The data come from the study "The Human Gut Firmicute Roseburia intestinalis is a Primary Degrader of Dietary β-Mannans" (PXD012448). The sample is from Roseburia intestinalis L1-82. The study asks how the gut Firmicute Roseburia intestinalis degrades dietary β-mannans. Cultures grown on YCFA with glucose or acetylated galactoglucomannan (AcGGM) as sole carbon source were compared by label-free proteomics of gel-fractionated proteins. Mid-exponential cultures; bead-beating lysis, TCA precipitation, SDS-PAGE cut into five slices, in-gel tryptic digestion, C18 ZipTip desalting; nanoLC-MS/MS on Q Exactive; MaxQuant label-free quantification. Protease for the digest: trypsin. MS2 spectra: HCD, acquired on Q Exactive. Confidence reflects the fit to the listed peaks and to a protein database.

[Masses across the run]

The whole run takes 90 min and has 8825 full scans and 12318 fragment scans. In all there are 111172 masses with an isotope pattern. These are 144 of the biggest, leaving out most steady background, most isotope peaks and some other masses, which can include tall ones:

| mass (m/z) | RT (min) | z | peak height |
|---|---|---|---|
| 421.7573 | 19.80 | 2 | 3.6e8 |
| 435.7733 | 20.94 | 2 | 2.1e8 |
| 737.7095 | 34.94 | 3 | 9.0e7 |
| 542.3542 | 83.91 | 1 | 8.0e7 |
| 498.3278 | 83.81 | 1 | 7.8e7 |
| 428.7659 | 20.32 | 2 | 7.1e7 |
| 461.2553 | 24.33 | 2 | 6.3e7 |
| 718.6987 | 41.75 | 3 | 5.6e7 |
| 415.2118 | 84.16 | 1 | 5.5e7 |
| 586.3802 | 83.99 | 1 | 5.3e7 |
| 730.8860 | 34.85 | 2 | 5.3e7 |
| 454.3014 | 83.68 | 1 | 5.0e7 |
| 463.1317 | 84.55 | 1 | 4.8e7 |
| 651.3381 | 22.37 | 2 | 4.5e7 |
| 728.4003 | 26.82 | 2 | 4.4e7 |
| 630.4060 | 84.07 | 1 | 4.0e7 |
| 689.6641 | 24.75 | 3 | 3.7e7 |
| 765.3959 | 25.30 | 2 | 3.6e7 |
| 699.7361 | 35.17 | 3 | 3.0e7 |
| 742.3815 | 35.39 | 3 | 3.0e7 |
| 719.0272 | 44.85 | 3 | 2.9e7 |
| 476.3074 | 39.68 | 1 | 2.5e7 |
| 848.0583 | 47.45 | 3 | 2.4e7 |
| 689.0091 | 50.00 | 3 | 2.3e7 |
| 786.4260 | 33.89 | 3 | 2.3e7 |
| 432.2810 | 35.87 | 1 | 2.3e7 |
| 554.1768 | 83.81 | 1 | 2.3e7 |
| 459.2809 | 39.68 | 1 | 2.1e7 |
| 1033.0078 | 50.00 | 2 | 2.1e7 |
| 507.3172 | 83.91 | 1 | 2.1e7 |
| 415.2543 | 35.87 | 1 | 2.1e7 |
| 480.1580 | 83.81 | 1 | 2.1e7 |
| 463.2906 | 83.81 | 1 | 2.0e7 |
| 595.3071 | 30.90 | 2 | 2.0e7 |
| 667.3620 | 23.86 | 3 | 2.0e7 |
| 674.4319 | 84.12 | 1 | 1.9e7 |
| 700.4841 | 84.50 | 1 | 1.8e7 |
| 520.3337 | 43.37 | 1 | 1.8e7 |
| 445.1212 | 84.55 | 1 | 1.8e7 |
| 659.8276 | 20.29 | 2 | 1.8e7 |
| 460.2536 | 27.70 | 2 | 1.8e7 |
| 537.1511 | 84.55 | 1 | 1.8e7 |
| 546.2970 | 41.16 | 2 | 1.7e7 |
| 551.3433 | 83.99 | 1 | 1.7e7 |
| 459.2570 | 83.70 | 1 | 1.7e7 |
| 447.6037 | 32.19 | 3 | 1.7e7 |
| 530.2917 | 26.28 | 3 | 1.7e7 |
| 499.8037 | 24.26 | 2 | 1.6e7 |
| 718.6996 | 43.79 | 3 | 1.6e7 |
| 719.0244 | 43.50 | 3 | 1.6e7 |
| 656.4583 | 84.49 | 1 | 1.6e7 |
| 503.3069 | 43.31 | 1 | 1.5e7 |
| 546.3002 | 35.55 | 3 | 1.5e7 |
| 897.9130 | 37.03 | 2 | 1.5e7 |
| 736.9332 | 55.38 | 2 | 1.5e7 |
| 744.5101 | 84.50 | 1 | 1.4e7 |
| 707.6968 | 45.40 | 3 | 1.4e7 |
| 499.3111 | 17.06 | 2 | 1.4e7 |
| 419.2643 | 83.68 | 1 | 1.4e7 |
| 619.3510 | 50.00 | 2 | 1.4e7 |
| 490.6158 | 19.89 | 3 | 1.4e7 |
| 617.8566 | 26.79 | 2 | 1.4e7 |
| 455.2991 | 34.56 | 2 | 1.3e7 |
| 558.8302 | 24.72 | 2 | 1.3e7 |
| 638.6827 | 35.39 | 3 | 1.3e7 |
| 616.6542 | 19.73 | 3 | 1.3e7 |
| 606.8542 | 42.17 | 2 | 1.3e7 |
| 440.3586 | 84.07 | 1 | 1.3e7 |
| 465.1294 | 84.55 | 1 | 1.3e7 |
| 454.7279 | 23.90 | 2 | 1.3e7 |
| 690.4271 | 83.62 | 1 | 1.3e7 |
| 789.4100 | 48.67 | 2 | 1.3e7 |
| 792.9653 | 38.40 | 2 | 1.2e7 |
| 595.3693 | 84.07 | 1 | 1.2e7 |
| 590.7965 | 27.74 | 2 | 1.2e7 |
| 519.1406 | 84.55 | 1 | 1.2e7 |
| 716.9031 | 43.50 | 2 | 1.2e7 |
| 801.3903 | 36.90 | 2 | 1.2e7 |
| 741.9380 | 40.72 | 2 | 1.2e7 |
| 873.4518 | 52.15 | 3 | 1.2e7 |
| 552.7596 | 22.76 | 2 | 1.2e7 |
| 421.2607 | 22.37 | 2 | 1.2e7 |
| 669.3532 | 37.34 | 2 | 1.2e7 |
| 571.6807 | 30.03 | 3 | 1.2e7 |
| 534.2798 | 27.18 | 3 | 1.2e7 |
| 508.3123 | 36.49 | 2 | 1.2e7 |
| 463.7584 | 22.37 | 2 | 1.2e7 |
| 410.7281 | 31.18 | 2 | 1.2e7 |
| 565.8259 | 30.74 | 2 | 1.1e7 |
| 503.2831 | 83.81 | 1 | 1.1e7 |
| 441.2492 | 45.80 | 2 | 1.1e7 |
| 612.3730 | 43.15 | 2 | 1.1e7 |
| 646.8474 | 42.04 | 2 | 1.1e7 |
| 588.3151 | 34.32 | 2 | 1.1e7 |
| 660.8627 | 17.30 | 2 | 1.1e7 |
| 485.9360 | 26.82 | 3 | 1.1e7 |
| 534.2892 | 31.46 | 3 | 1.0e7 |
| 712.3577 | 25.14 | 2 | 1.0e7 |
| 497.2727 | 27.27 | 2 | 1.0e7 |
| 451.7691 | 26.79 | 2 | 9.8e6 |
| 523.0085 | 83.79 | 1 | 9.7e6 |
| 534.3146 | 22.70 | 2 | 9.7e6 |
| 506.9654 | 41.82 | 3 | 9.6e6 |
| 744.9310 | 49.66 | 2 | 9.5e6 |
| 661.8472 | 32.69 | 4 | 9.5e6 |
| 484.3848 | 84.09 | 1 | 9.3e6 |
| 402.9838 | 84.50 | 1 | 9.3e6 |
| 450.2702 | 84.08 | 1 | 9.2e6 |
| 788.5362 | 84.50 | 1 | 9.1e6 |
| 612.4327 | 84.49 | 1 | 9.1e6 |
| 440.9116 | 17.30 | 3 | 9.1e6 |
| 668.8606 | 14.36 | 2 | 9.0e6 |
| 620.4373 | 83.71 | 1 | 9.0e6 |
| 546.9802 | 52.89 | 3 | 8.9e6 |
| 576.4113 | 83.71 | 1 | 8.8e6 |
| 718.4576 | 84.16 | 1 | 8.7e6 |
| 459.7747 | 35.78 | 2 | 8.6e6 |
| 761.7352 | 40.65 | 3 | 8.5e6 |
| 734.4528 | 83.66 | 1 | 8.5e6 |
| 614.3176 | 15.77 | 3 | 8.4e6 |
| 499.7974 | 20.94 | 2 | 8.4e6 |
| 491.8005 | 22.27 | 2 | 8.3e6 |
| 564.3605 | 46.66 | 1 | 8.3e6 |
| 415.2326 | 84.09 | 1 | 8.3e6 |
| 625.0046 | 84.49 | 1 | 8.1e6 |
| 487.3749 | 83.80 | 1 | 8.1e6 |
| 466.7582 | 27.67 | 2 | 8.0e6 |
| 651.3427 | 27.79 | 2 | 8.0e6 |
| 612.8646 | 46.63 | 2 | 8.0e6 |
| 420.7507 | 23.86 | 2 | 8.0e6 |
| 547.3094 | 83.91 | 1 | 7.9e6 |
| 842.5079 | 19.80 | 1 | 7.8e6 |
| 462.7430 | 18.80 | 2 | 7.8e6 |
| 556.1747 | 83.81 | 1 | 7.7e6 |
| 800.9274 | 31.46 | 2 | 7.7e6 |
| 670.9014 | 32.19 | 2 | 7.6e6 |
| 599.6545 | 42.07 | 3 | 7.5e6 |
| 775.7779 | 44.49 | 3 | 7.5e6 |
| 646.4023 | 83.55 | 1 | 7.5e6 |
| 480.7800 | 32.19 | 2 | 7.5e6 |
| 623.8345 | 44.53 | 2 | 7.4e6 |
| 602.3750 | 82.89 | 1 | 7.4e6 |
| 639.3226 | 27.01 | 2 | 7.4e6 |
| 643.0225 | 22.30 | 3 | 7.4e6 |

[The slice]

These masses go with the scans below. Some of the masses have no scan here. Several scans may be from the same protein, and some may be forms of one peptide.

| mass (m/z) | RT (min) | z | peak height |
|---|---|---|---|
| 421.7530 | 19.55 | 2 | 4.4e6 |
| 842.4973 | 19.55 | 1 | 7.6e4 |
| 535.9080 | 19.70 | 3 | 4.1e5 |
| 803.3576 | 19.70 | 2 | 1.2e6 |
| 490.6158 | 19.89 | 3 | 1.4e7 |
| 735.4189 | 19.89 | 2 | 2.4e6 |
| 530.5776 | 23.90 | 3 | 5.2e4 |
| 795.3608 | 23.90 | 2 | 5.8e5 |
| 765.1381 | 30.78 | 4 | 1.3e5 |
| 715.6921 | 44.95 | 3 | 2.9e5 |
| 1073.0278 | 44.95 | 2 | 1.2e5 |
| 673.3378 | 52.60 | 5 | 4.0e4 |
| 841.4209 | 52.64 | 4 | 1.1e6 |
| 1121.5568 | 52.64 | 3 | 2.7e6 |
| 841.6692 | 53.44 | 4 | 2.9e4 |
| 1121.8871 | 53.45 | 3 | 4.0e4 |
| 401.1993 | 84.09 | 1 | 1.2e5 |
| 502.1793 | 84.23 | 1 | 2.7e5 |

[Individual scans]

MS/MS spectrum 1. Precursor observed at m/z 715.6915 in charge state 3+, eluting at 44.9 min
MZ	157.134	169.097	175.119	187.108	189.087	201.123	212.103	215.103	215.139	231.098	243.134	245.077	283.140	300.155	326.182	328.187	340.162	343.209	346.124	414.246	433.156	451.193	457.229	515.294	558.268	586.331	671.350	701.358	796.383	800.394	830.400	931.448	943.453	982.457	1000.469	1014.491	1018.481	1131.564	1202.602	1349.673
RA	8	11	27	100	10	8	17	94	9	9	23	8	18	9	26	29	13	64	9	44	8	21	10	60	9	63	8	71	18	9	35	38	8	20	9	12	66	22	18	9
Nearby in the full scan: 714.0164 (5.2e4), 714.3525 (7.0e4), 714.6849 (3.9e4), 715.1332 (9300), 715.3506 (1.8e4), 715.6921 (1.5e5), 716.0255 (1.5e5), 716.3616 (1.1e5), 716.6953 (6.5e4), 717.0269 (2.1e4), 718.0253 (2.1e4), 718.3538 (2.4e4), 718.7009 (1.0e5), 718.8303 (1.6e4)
Candidate peptides: {"DVLEGPNAFAISTEDATAPAR": 0.99}
Ions assigned: y1 at 175.119, y3 at 343.209, y4 at 414.246, y5 at 515.294, y6 at 586.331, y7 at 701.358, y8 at 830.400, y9 at 931.448, y10 at 1018.481, y11 at 1131.564, y12 at 1202.602, y13 at 1349.673, b2 at 215.103, b3 at 328.187, b4 at 457.229, b8 at 796.383, b9 at 943.453, b10 at 1014.491, y3-NH3 at 326.182, y10-H2O at 1000.469, a2 at 187.108, internal-AP at 169.097, internal-ST at 189.087, internal-IS at 201.123, internal-PN at 212.103, internal-LE-CO at 215.139, internal-TE at 231.098, internal-LE at 243.134, internal-ED at 245.077, internal-PNA at 283.140, internal-LEG at 300.155, internal-GPNA at 340.162, internal-TED at 346.124, internal-STED at 433.156

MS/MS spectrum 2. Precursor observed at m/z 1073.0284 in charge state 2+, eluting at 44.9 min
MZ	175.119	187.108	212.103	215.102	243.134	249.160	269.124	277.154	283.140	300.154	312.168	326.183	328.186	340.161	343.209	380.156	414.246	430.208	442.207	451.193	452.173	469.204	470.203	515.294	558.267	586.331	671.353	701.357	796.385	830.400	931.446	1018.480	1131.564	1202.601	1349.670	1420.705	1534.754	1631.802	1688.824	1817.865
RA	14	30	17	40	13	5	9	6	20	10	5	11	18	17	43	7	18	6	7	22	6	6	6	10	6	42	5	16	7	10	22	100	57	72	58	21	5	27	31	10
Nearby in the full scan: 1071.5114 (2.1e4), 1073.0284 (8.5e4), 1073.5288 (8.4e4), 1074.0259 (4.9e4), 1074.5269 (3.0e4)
The same neutral mass as scan 1, at another charge and at about the same time. The peaks in common include that scan's y6, y7, y8, y9, y10, y11, y12 and y13.
Candidate peptides: {"DVLEGPNAFAISTEDATAPAR": 0.99}
Ions assigned: y1 at 175.119, y3 at 343.209, y4 at 414.246, y5 at 515.294, y6 at 586.331, y7 at 701.357, y8 at 830.400, y9 at 931.446, y10 at 1018.480, y11 at 1131.564, y12 at 1202.601, y13 at 1349.670, y14 at 1420.705, y15 at 1534.754, y16 at 1631.802, y17 at 1688.824, y18 at 1817.865, b2 at 215.102, b3 at 328.186, b8 at 796.385, y3-NH3 at 326.183, a2 at 187.108, internal-PN at 212.103, internal-LE at 243.134, internal-GPN at 269.124, internal-PNA at 283.140, internal-LEG at 300.154, internal-GPNA at 340.161, internal-PNAF at 430.208

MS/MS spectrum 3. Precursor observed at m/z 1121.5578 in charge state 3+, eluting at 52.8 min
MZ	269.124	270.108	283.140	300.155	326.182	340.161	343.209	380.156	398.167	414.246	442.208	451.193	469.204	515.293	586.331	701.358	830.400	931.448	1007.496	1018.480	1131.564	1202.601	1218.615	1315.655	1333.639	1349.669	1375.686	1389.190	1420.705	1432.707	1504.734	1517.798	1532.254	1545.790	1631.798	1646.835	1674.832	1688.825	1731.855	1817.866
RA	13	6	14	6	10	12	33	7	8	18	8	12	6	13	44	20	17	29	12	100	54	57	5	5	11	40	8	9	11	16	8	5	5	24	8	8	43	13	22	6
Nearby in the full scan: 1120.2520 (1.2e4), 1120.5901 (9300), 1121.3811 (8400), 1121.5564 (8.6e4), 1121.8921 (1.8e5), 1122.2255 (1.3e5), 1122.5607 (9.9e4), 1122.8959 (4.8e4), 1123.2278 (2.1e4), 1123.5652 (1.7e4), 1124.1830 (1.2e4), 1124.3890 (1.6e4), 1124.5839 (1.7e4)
Against scan 1, the neutral mass is about 1217.60 Da heavier. Recurring here: that scan's y6, y7, y8, y9, y10, y11, y12 and y13. Moved by the same mass: that scan's b2 to 1432.707 (b13 here), b3 to 1545.790 (b14 here), b4 to 1674.832 (b15 here).
Candidate peptides: {"AVEGTQFESLRDVLEGPNAFAISTEDATAPAR": 0.99}
Ions assigned: y3 at 343.209, y4 at 414.246, y5 at 515.293, y6 at 586.331, y7 at 701.358, y8 at 830.400, y9 at 931.448, y10 at 1018.480, y11 at 1131.564, y12 at 1202.601, y13 at 1349.669, y14 at 1420.705, y16 at 1631.798, y17 at 1688.825, y18 at 1817.866, y25^2+ at 1315.655, y29^2+ at 1532.254, b3 at 300.155, b11 at 1218.615, b12 at 1333.639, b13 at 1432.707, b14 at 1545.790, b15 at 1674.832, b16 at 1731.855, b19^2+ at 1007.496, y3-NH3 at 326.182, a14 at 1517.798, a15 at 1646.835, internal-GPN at 269.124, internal-PNA at 283.140, internal-GPNA at 340.161, internal-EGPN at 398.167

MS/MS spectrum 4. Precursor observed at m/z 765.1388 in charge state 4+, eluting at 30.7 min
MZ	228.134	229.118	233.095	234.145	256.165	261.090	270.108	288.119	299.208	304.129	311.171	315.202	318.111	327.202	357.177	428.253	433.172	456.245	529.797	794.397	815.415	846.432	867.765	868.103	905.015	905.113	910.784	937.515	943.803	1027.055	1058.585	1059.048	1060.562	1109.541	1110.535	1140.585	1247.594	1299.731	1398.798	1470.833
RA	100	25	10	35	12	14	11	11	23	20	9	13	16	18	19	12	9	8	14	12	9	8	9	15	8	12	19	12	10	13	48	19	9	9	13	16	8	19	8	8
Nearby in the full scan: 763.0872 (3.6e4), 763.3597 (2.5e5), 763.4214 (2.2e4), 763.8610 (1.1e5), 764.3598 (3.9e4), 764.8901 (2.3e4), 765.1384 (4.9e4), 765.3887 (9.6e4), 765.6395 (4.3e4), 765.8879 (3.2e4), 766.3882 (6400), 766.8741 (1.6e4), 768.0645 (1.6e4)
Candidate peptides: {"AGVVEGTYYDEAGM[Oxidation]KAVAAVPSREELLSK as its M+1 isotope": 0.90}
Ions assigned: y2 at 234.145, y9 at 1058.585, y9^2+ at 529.797, y12 at 1299.731, y13 at 1398.798, y20^2+ at 1059.048, y21^2+ at 1140.585, y24^3+ at 867.765, y25^3+ at 910.784, y26^3+ at 943.803, b3 at 228.134, b4 at 327.202, b5 at 456.245, y20-CH4SO^2+ at 1027.055, a4 at 299.208, a5 at 428.253, internal-VE at 229.118, internal-GVV at 256.165, internal-EGT-H2O at 270.108, internal-EGT at 288.119, y24^3+ M+1 at 868.103

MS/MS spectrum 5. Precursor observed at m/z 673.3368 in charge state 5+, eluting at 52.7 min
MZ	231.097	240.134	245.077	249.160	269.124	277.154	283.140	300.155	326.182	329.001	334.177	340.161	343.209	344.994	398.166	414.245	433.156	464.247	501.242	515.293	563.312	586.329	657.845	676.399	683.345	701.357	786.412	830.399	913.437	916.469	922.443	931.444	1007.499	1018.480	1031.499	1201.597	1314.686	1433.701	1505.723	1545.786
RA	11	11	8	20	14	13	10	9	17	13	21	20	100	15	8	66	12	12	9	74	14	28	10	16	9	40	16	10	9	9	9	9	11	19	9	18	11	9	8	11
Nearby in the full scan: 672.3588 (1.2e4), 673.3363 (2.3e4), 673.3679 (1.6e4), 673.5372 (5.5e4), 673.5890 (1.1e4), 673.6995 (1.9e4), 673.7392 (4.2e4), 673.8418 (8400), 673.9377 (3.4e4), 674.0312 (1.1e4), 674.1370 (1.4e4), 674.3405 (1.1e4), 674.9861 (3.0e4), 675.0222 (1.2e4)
The same neutral mass as scan 3, at another charge and at about the same time. Shared peaks include scan 3's y3, y4, y5, y6, y7, y8, y9 and y10.
Candidate peptides: {"AVEGTQFESLRDVLEGPNAFAISTEDATAPAR": 0.90}
Ions assigned: y3 at 343.209, y4 at 414.245, y5 at 515.293, y6 at 586.329, y7 at 701.357, y8 at 830.399, y9 at 931.444, y10 at 1018.480, b3 at 300.155, b14 at 1545.786, b19^2+ at 1007.499, y3-NH3 at 326.182, y7-H2O at 683.345, y9-H2O at 913.437, internal-TE at 231.097, internal-APA at 240.134, internal-ED at 245.077, internal-GPN at 269.124, internal-PNA at 283.140, internal-GPNA at 340.161, internal-EGPN at 398.166, internal-STED at 433.156, internal-PNAFA at 501.242

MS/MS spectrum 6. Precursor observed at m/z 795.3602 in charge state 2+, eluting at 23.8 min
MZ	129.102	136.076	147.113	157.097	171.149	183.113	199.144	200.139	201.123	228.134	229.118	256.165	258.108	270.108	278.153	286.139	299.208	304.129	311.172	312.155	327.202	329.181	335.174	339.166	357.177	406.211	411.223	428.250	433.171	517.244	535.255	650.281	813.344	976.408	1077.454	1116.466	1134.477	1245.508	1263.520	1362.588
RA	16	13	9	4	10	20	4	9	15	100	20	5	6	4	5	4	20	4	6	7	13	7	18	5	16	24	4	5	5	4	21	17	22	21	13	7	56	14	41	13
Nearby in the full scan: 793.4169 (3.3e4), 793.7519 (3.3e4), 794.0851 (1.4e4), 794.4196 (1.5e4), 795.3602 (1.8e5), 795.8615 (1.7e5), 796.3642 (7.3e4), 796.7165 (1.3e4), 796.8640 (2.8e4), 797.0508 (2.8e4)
Candidate peptides: {"AGVVEGTYYDEAGMK": 0.99}
Ions assigned: y1 at 147.113, y2 at 278.153, y3 at 335.174, y4 at 406.211, y5 at 535.255, y6 at 650.281, y7 at 813.344, y8 at 976.408, y9 at 1077.454, y10 at 1134.477, y11 at 1263.520, y12 at 1362.588, b3 at 228.134, b4 at 327.202, y1-H2O at 129.102, y5-H2O at 517.244, y10-H2O at 1116.466, y11-H2O at 1245.508, a3 at 200.139, a4 at 299.208, internal-GV at 157.097, internal-VV-CO at 171.149, internal-VV at 199.144, internal-VE-CO at 201.123, internal-VE at 229.118, internal-GVV at 256.165, internal-EAG at 258.108, internal-VEG at 286.139, immonium Y at 136.076

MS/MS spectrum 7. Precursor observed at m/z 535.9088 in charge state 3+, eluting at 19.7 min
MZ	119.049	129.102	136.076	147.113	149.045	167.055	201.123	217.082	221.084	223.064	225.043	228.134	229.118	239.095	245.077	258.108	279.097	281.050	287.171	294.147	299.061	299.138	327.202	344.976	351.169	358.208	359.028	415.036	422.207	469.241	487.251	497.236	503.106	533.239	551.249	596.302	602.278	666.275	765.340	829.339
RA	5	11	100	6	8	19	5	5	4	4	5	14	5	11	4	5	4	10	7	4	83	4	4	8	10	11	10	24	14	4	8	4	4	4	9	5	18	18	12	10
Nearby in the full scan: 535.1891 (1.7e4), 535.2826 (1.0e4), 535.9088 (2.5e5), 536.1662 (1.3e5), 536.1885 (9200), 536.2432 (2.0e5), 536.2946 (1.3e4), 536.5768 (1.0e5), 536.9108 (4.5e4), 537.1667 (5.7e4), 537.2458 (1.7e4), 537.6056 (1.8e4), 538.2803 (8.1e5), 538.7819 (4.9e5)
Against scan 6, the neutral mass is about 16.00 Da heavier. Recurring here: that scan's b3, b4 and y1. Moved by the same mass: that scan's y2 to 294.147, y3 to 351.169, y4 to 422.207, y5 to 551.249, y6 to 666.275.
Candidate peptides: {"AGVVEGTYYDEAGM[Oxidation]K": 0.99}
Ions assigned: y1 at 147.113, y2 at 294.147, y3 at 351.169, y4 at 422.207, y5 at 551.249, y6 at 666.275, y7 at 829.339, b3 at 228.134, b4 at 327.202, y1-H2O at 129.102, y3-CH4SO at 287.171, y4-CH4SO at 358.208, y5-CH4SO at 487.251, y5-H2O at 533.239, y6-CH4SO at 602.278, y7-CH4SO at 765.340, b7-H2O at 596.302, internal-EAG at 258.108, immonium Y at 136.076

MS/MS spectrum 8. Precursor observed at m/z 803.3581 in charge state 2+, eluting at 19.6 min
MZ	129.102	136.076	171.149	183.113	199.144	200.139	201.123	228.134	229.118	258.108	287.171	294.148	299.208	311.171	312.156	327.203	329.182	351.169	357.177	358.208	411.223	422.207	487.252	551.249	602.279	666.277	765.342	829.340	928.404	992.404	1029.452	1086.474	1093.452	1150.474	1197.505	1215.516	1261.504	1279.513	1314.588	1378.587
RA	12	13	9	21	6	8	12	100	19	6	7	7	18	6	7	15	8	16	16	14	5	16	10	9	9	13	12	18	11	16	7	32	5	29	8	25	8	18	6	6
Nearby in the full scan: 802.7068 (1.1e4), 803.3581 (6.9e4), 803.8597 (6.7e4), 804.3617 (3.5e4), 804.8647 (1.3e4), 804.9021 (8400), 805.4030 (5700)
The same neutral mass as scan 7, at another charge and at about the same time. Recurring here: that scan's b3, b4, y2, y3, y4, y5, y6 and y7.
Candidate peptides: {"AGVVEGTYYDEAGM[Oxidation]K": 0.99}
Ions assigned: y2 at 294.148, y3 at 351.169, y4 at 422.207, y5 at 551.249, y6 at 666.277, y7 at 829.340, y8 at 992.404, y9 at 1093.452, y10 at 1150.474, y11 at 1279.513, y12 at 1378.587, b3 at 228.134, b4 at 327.203, y1-H2O at 129.102, y3-CH4SO at 287.171, y4-CH4SO at 358.208, y5-CH4SO at 487.252, y6-CH4SO at 602.279, y7-CH4SO at 765.342, y8-CH4SO at 928.404, y9-CH4SO at 1029.452, y10-CH4SO at 1086.474, y11-CH4SO at 1215.516, y11-H2O at 1261.504, y12-CH4SO at 1314.588, a3 at 200.139, a4 at 299.208, internal-VV-CO at 171.149, internal-VV at 199.144, internal-VE-CO at 201.123, internal-VE at 229.118, internal-EAG at 258.108, immonium Y at 136.076

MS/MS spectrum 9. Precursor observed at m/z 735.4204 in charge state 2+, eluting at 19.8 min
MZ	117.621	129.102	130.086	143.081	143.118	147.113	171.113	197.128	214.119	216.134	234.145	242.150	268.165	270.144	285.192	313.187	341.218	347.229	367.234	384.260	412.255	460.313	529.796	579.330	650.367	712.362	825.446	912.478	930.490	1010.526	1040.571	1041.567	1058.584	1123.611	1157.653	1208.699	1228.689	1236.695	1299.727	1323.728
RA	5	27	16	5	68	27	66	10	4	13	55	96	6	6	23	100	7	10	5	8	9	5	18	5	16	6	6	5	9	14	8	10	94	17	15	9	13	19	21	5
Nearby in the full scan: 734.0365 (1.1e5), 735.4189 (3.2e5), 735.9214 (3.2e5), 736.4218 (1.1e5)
Candidate peptides: {"AVAAVPSREELLSK": 0.99}
Ions assigned: y1 at 147.113, y2 at 234.145, y3 at 347.229, y4 at 460.313, y9 at 1058.584, y9^2+ at 529.796, y10 at 1157.653, y10^2+ at 579.330, y11 at 1228.689, y12 at 1299.727, y12^2+ at 650.367, b2 at 171.113, b3 at 242.150, b4 at 313.187, b5 at 412.255, b10 at 1010.526, b11 at 1123.611, b12 at 1236.695, b13 at 1323.728, y1-H2O at 129.102, y1-NH3 at 130.086, y2-H2O at 216.134, y9-H2O at 1040.571, a2 at 143.118, a4 at 285.192, a5 at 384.260, a12 at 1208.699, internal-AA at 143.081, internal-VP at 197.128, internal-AVP at 268.165, internal-VAAV at 341.218, internal-PSREEL at 712.362, y9-H2O M+1 at 1041.567

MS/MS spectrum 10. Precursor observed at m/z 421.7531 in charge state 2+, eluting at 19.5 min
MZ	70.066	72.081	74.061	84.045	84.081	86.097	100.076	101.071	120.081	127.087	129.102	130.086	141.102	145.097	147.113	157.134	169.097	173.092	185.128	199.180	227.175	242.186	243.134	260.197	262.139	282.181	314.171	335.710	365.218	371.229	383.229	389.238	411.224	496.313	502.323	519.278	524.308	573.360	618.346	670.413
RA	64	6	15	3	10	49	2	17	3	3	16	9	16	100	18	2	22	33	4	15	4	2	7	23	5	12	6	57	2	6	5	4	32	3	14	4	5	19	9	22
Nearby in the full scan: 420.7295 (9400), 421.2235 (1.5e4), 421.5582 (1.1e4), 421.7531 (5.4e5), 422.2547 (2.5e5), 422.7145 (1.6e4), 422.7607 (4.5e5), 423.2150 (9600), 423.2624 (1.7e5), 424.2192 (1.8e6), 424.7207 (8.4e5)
Candidate peptides: {"TAPALEIK": 0.99}
Ions assigned: y1 at 147.113, y2 at 260.197, y3 at 389.238, y4 at 502.323, y5 at 573.360, y6 at 670.413, y6^2+ at 335.710, y7^2+ at 371.229, b2 at 173.092, y1-H2O at 129.102, y1-NH3 at 130.086, y2-H2O at 242.186, a1 at 74.061, a2 at 145.097, internal-AP-CO at 141.102, internal-AL-CO at 157.134, internal-AP at 169.097, internal-AL at 185.128, internal-LE at 243.134, internal-PAL at 282.181, internal-ALE at 314.171, internal-PALE at 411.224, internal-PALEI at 524.308, immonium P at 70.066, immonium E-H2O at 84.045, immonium K-NH3 at 84.081, immonium L/I at 86.097

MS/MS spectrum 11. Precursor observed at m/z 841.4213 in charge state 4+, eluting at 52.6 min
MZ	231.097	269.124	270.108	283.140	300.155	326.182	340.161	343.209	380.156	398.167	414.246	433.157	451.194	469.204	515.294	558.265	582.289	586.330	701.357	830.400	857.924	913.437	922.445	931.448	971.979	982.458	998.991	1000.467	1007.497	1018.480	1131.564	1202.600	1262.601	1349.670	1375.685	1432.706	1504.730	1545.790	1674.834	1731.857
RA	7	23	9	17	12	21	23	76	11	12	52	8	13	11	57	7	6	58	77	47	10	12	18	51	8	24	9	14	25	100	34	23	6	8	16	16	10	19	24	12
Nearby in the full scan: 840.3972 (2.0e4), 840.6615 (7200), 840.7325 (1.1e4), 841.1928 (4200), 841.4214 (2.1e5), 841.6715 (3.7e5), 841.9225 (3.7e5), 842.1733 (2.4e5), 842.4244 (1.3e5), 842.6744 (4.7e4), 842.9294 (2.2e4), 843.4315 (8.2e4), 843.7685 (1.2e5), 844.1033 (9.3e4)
Same neutral mass as scan 3, in a different charge state and at about the same time. The peaks in common include that scan's y6, y7, y8, y9, y10, y11, y12 and y13.
Candidate peptides: {"AVEGTQFESLRDVLEGPNAFAISTEDATAPAR": 0.99}
Ions assigned: y3 at 343.209, y4 at 414.246, y5 at 515.294, y6 at 586.330, y7 at 701.357, y8 at 830.400, y9 at 931.448, y10 at 1018.480, y11 at 1131.564, y12 at 1202.600, y13 at 1349.670, b3 at 300.155, b13 at 1432.706, b14 at 1545.790, b15 at 1674.834, b16 at 1731.857, b18^2+ at 971.979, b19^2+ at 1007.497, y3-NH3 at 326.182, y9-H2O at 913.437, y10-H2O at 1000.467, b16-NH3^2+ at 857.924, b19-NH3^2+ at 998.991, internal-TE at 231.097, internal-GPN at 269.124, internal-PNA at 283.140, internal-GPNA at 340.161, internal-EGPN at 398.167, internal-STED at 433.157

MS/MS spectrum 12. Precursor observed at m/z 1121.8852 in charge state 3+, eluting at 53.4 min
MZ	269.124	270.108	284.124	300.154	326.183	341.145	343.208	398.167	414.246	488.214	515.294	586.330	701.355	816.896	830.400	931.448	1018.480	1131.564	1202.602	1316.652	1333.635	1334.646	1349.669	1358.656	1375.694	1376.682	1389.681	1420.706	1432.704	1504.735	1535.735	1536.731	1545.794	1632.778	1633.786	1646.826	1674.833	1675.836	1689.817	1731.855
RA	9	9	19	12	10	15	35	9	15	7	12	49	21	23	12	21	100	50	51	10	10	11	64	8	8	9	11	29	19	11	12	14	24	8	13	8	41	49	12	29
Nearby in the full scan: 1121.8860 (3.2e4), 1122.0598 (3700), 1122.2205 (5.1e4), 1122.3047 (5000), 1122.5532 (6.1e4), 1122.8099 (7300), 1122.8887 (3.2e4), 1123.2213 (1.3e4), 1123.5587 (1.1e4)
Compared with scan 11, this peptide measures about 0.98 Da heavier. Shared peaks include that scan's y6, y7, y8, y9, y10, y11, y12 and y13.
Candidate peptides: {"AVEGTQFESLRDVLEGPN[Deamidated]AFAISTEDATAPAR": 0.98}
Ions assigned: y3 at 343.208, y4 at 414.246, y5 at 515.294, y6 at 586.330, y7 at 701.355, y8 at 830.400, y9 at 931.448, y10 at 1018.480, y11 at 1131.564, y12 at 1202.602, y13 at 1349.669, y14 at 1420.706, y15 at 1535.735, y16 at 1632.778, y16^2+ at 816.896, y17 at 1689.817, b3 at 300.154, b12 at 1333.635, b13 at 1432.704, b14 at 1545.794, b15 at 1674.833, b16 at 1731.855, y3-NH3 at 326.183, internal-GPN[Deamidated] at 270.108, internal-EGP at 284.124, internal-GPN[Deamidated]A at 341.145, b12 M+1 at 1334.646, y15 M+1 at 1536.731, y16 M+1 at 1633.786, b15 M+1 at 1675.836

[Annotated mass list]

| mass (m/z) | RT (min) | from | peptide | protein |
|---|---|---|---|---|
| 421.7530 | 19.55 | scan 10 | TAPALEIK | rplJ |
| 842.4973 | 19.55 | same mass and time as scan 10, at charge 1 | TAPALEIK | rplJ |
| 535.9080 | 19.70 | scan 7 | AGVVEGTYYDEAGM[Oxidation]K | rplJ |
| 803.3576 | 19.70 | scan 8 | AGVVEGTYYDEAGM[Oxidation]K | rplJ |
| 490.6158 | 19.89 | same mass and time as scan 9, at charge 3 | AVAAVPSREELLSK | rplJ |
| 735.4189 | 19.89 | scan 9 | AVAAVPSREELLSK | rplJ |
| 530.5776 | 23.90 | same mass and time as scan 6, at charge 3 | AGVVEGTYYDEAGMK | rplJ |
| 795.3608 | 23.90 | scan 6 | AGVVEGTYYDEAGMK | rplJ |
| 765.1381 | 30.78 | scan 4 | AGVVEGTYYDEAGM[Oxidation]KAVAAVPSREELLSK as its M+1 isotope | rplJ |
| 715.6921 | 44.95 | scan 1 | DVLEGPNAFAISTEDATAPAR | rplJ |
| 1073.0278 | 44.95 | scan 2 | DVLEGPNAFAISTEDATAPAR | rplJ |
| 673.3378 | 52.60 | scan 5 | AVEGTQFESLRDVLEGPNAFAISTEDATAPAR | rplJ |
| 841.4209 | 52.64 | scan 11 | AVEGTQFESLRDVLEGPNAFAISTEDATAPAR | rplJ |
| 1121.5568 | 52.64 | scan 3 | AVEGTQFESLRDVLEGPNAFAISTEDATAPAR | rplJ |
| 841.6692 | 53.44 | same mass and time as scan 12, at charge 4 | AVEGTQFESLRDVLEGPN[Deamidated]AFAISTEDATAPAR | rplJ |
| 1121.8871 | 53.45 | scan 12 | AVEGTQFESLRDVLEGPN[Deamidated]AFAISTEDATAPAR | rplJ |
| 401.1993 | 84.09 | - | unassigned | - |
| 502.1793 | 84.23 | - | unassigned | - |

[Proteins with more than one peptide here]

- Scans 1, 2, 3, 4, 5, 6, 7, 8, 9, 10, 11 and 12: 6 peptides of Large ribosomal subunit protein uL10 (rplJ, C7G6S3). These scans cover residues 62-93 and 101-137 of its 187 residues.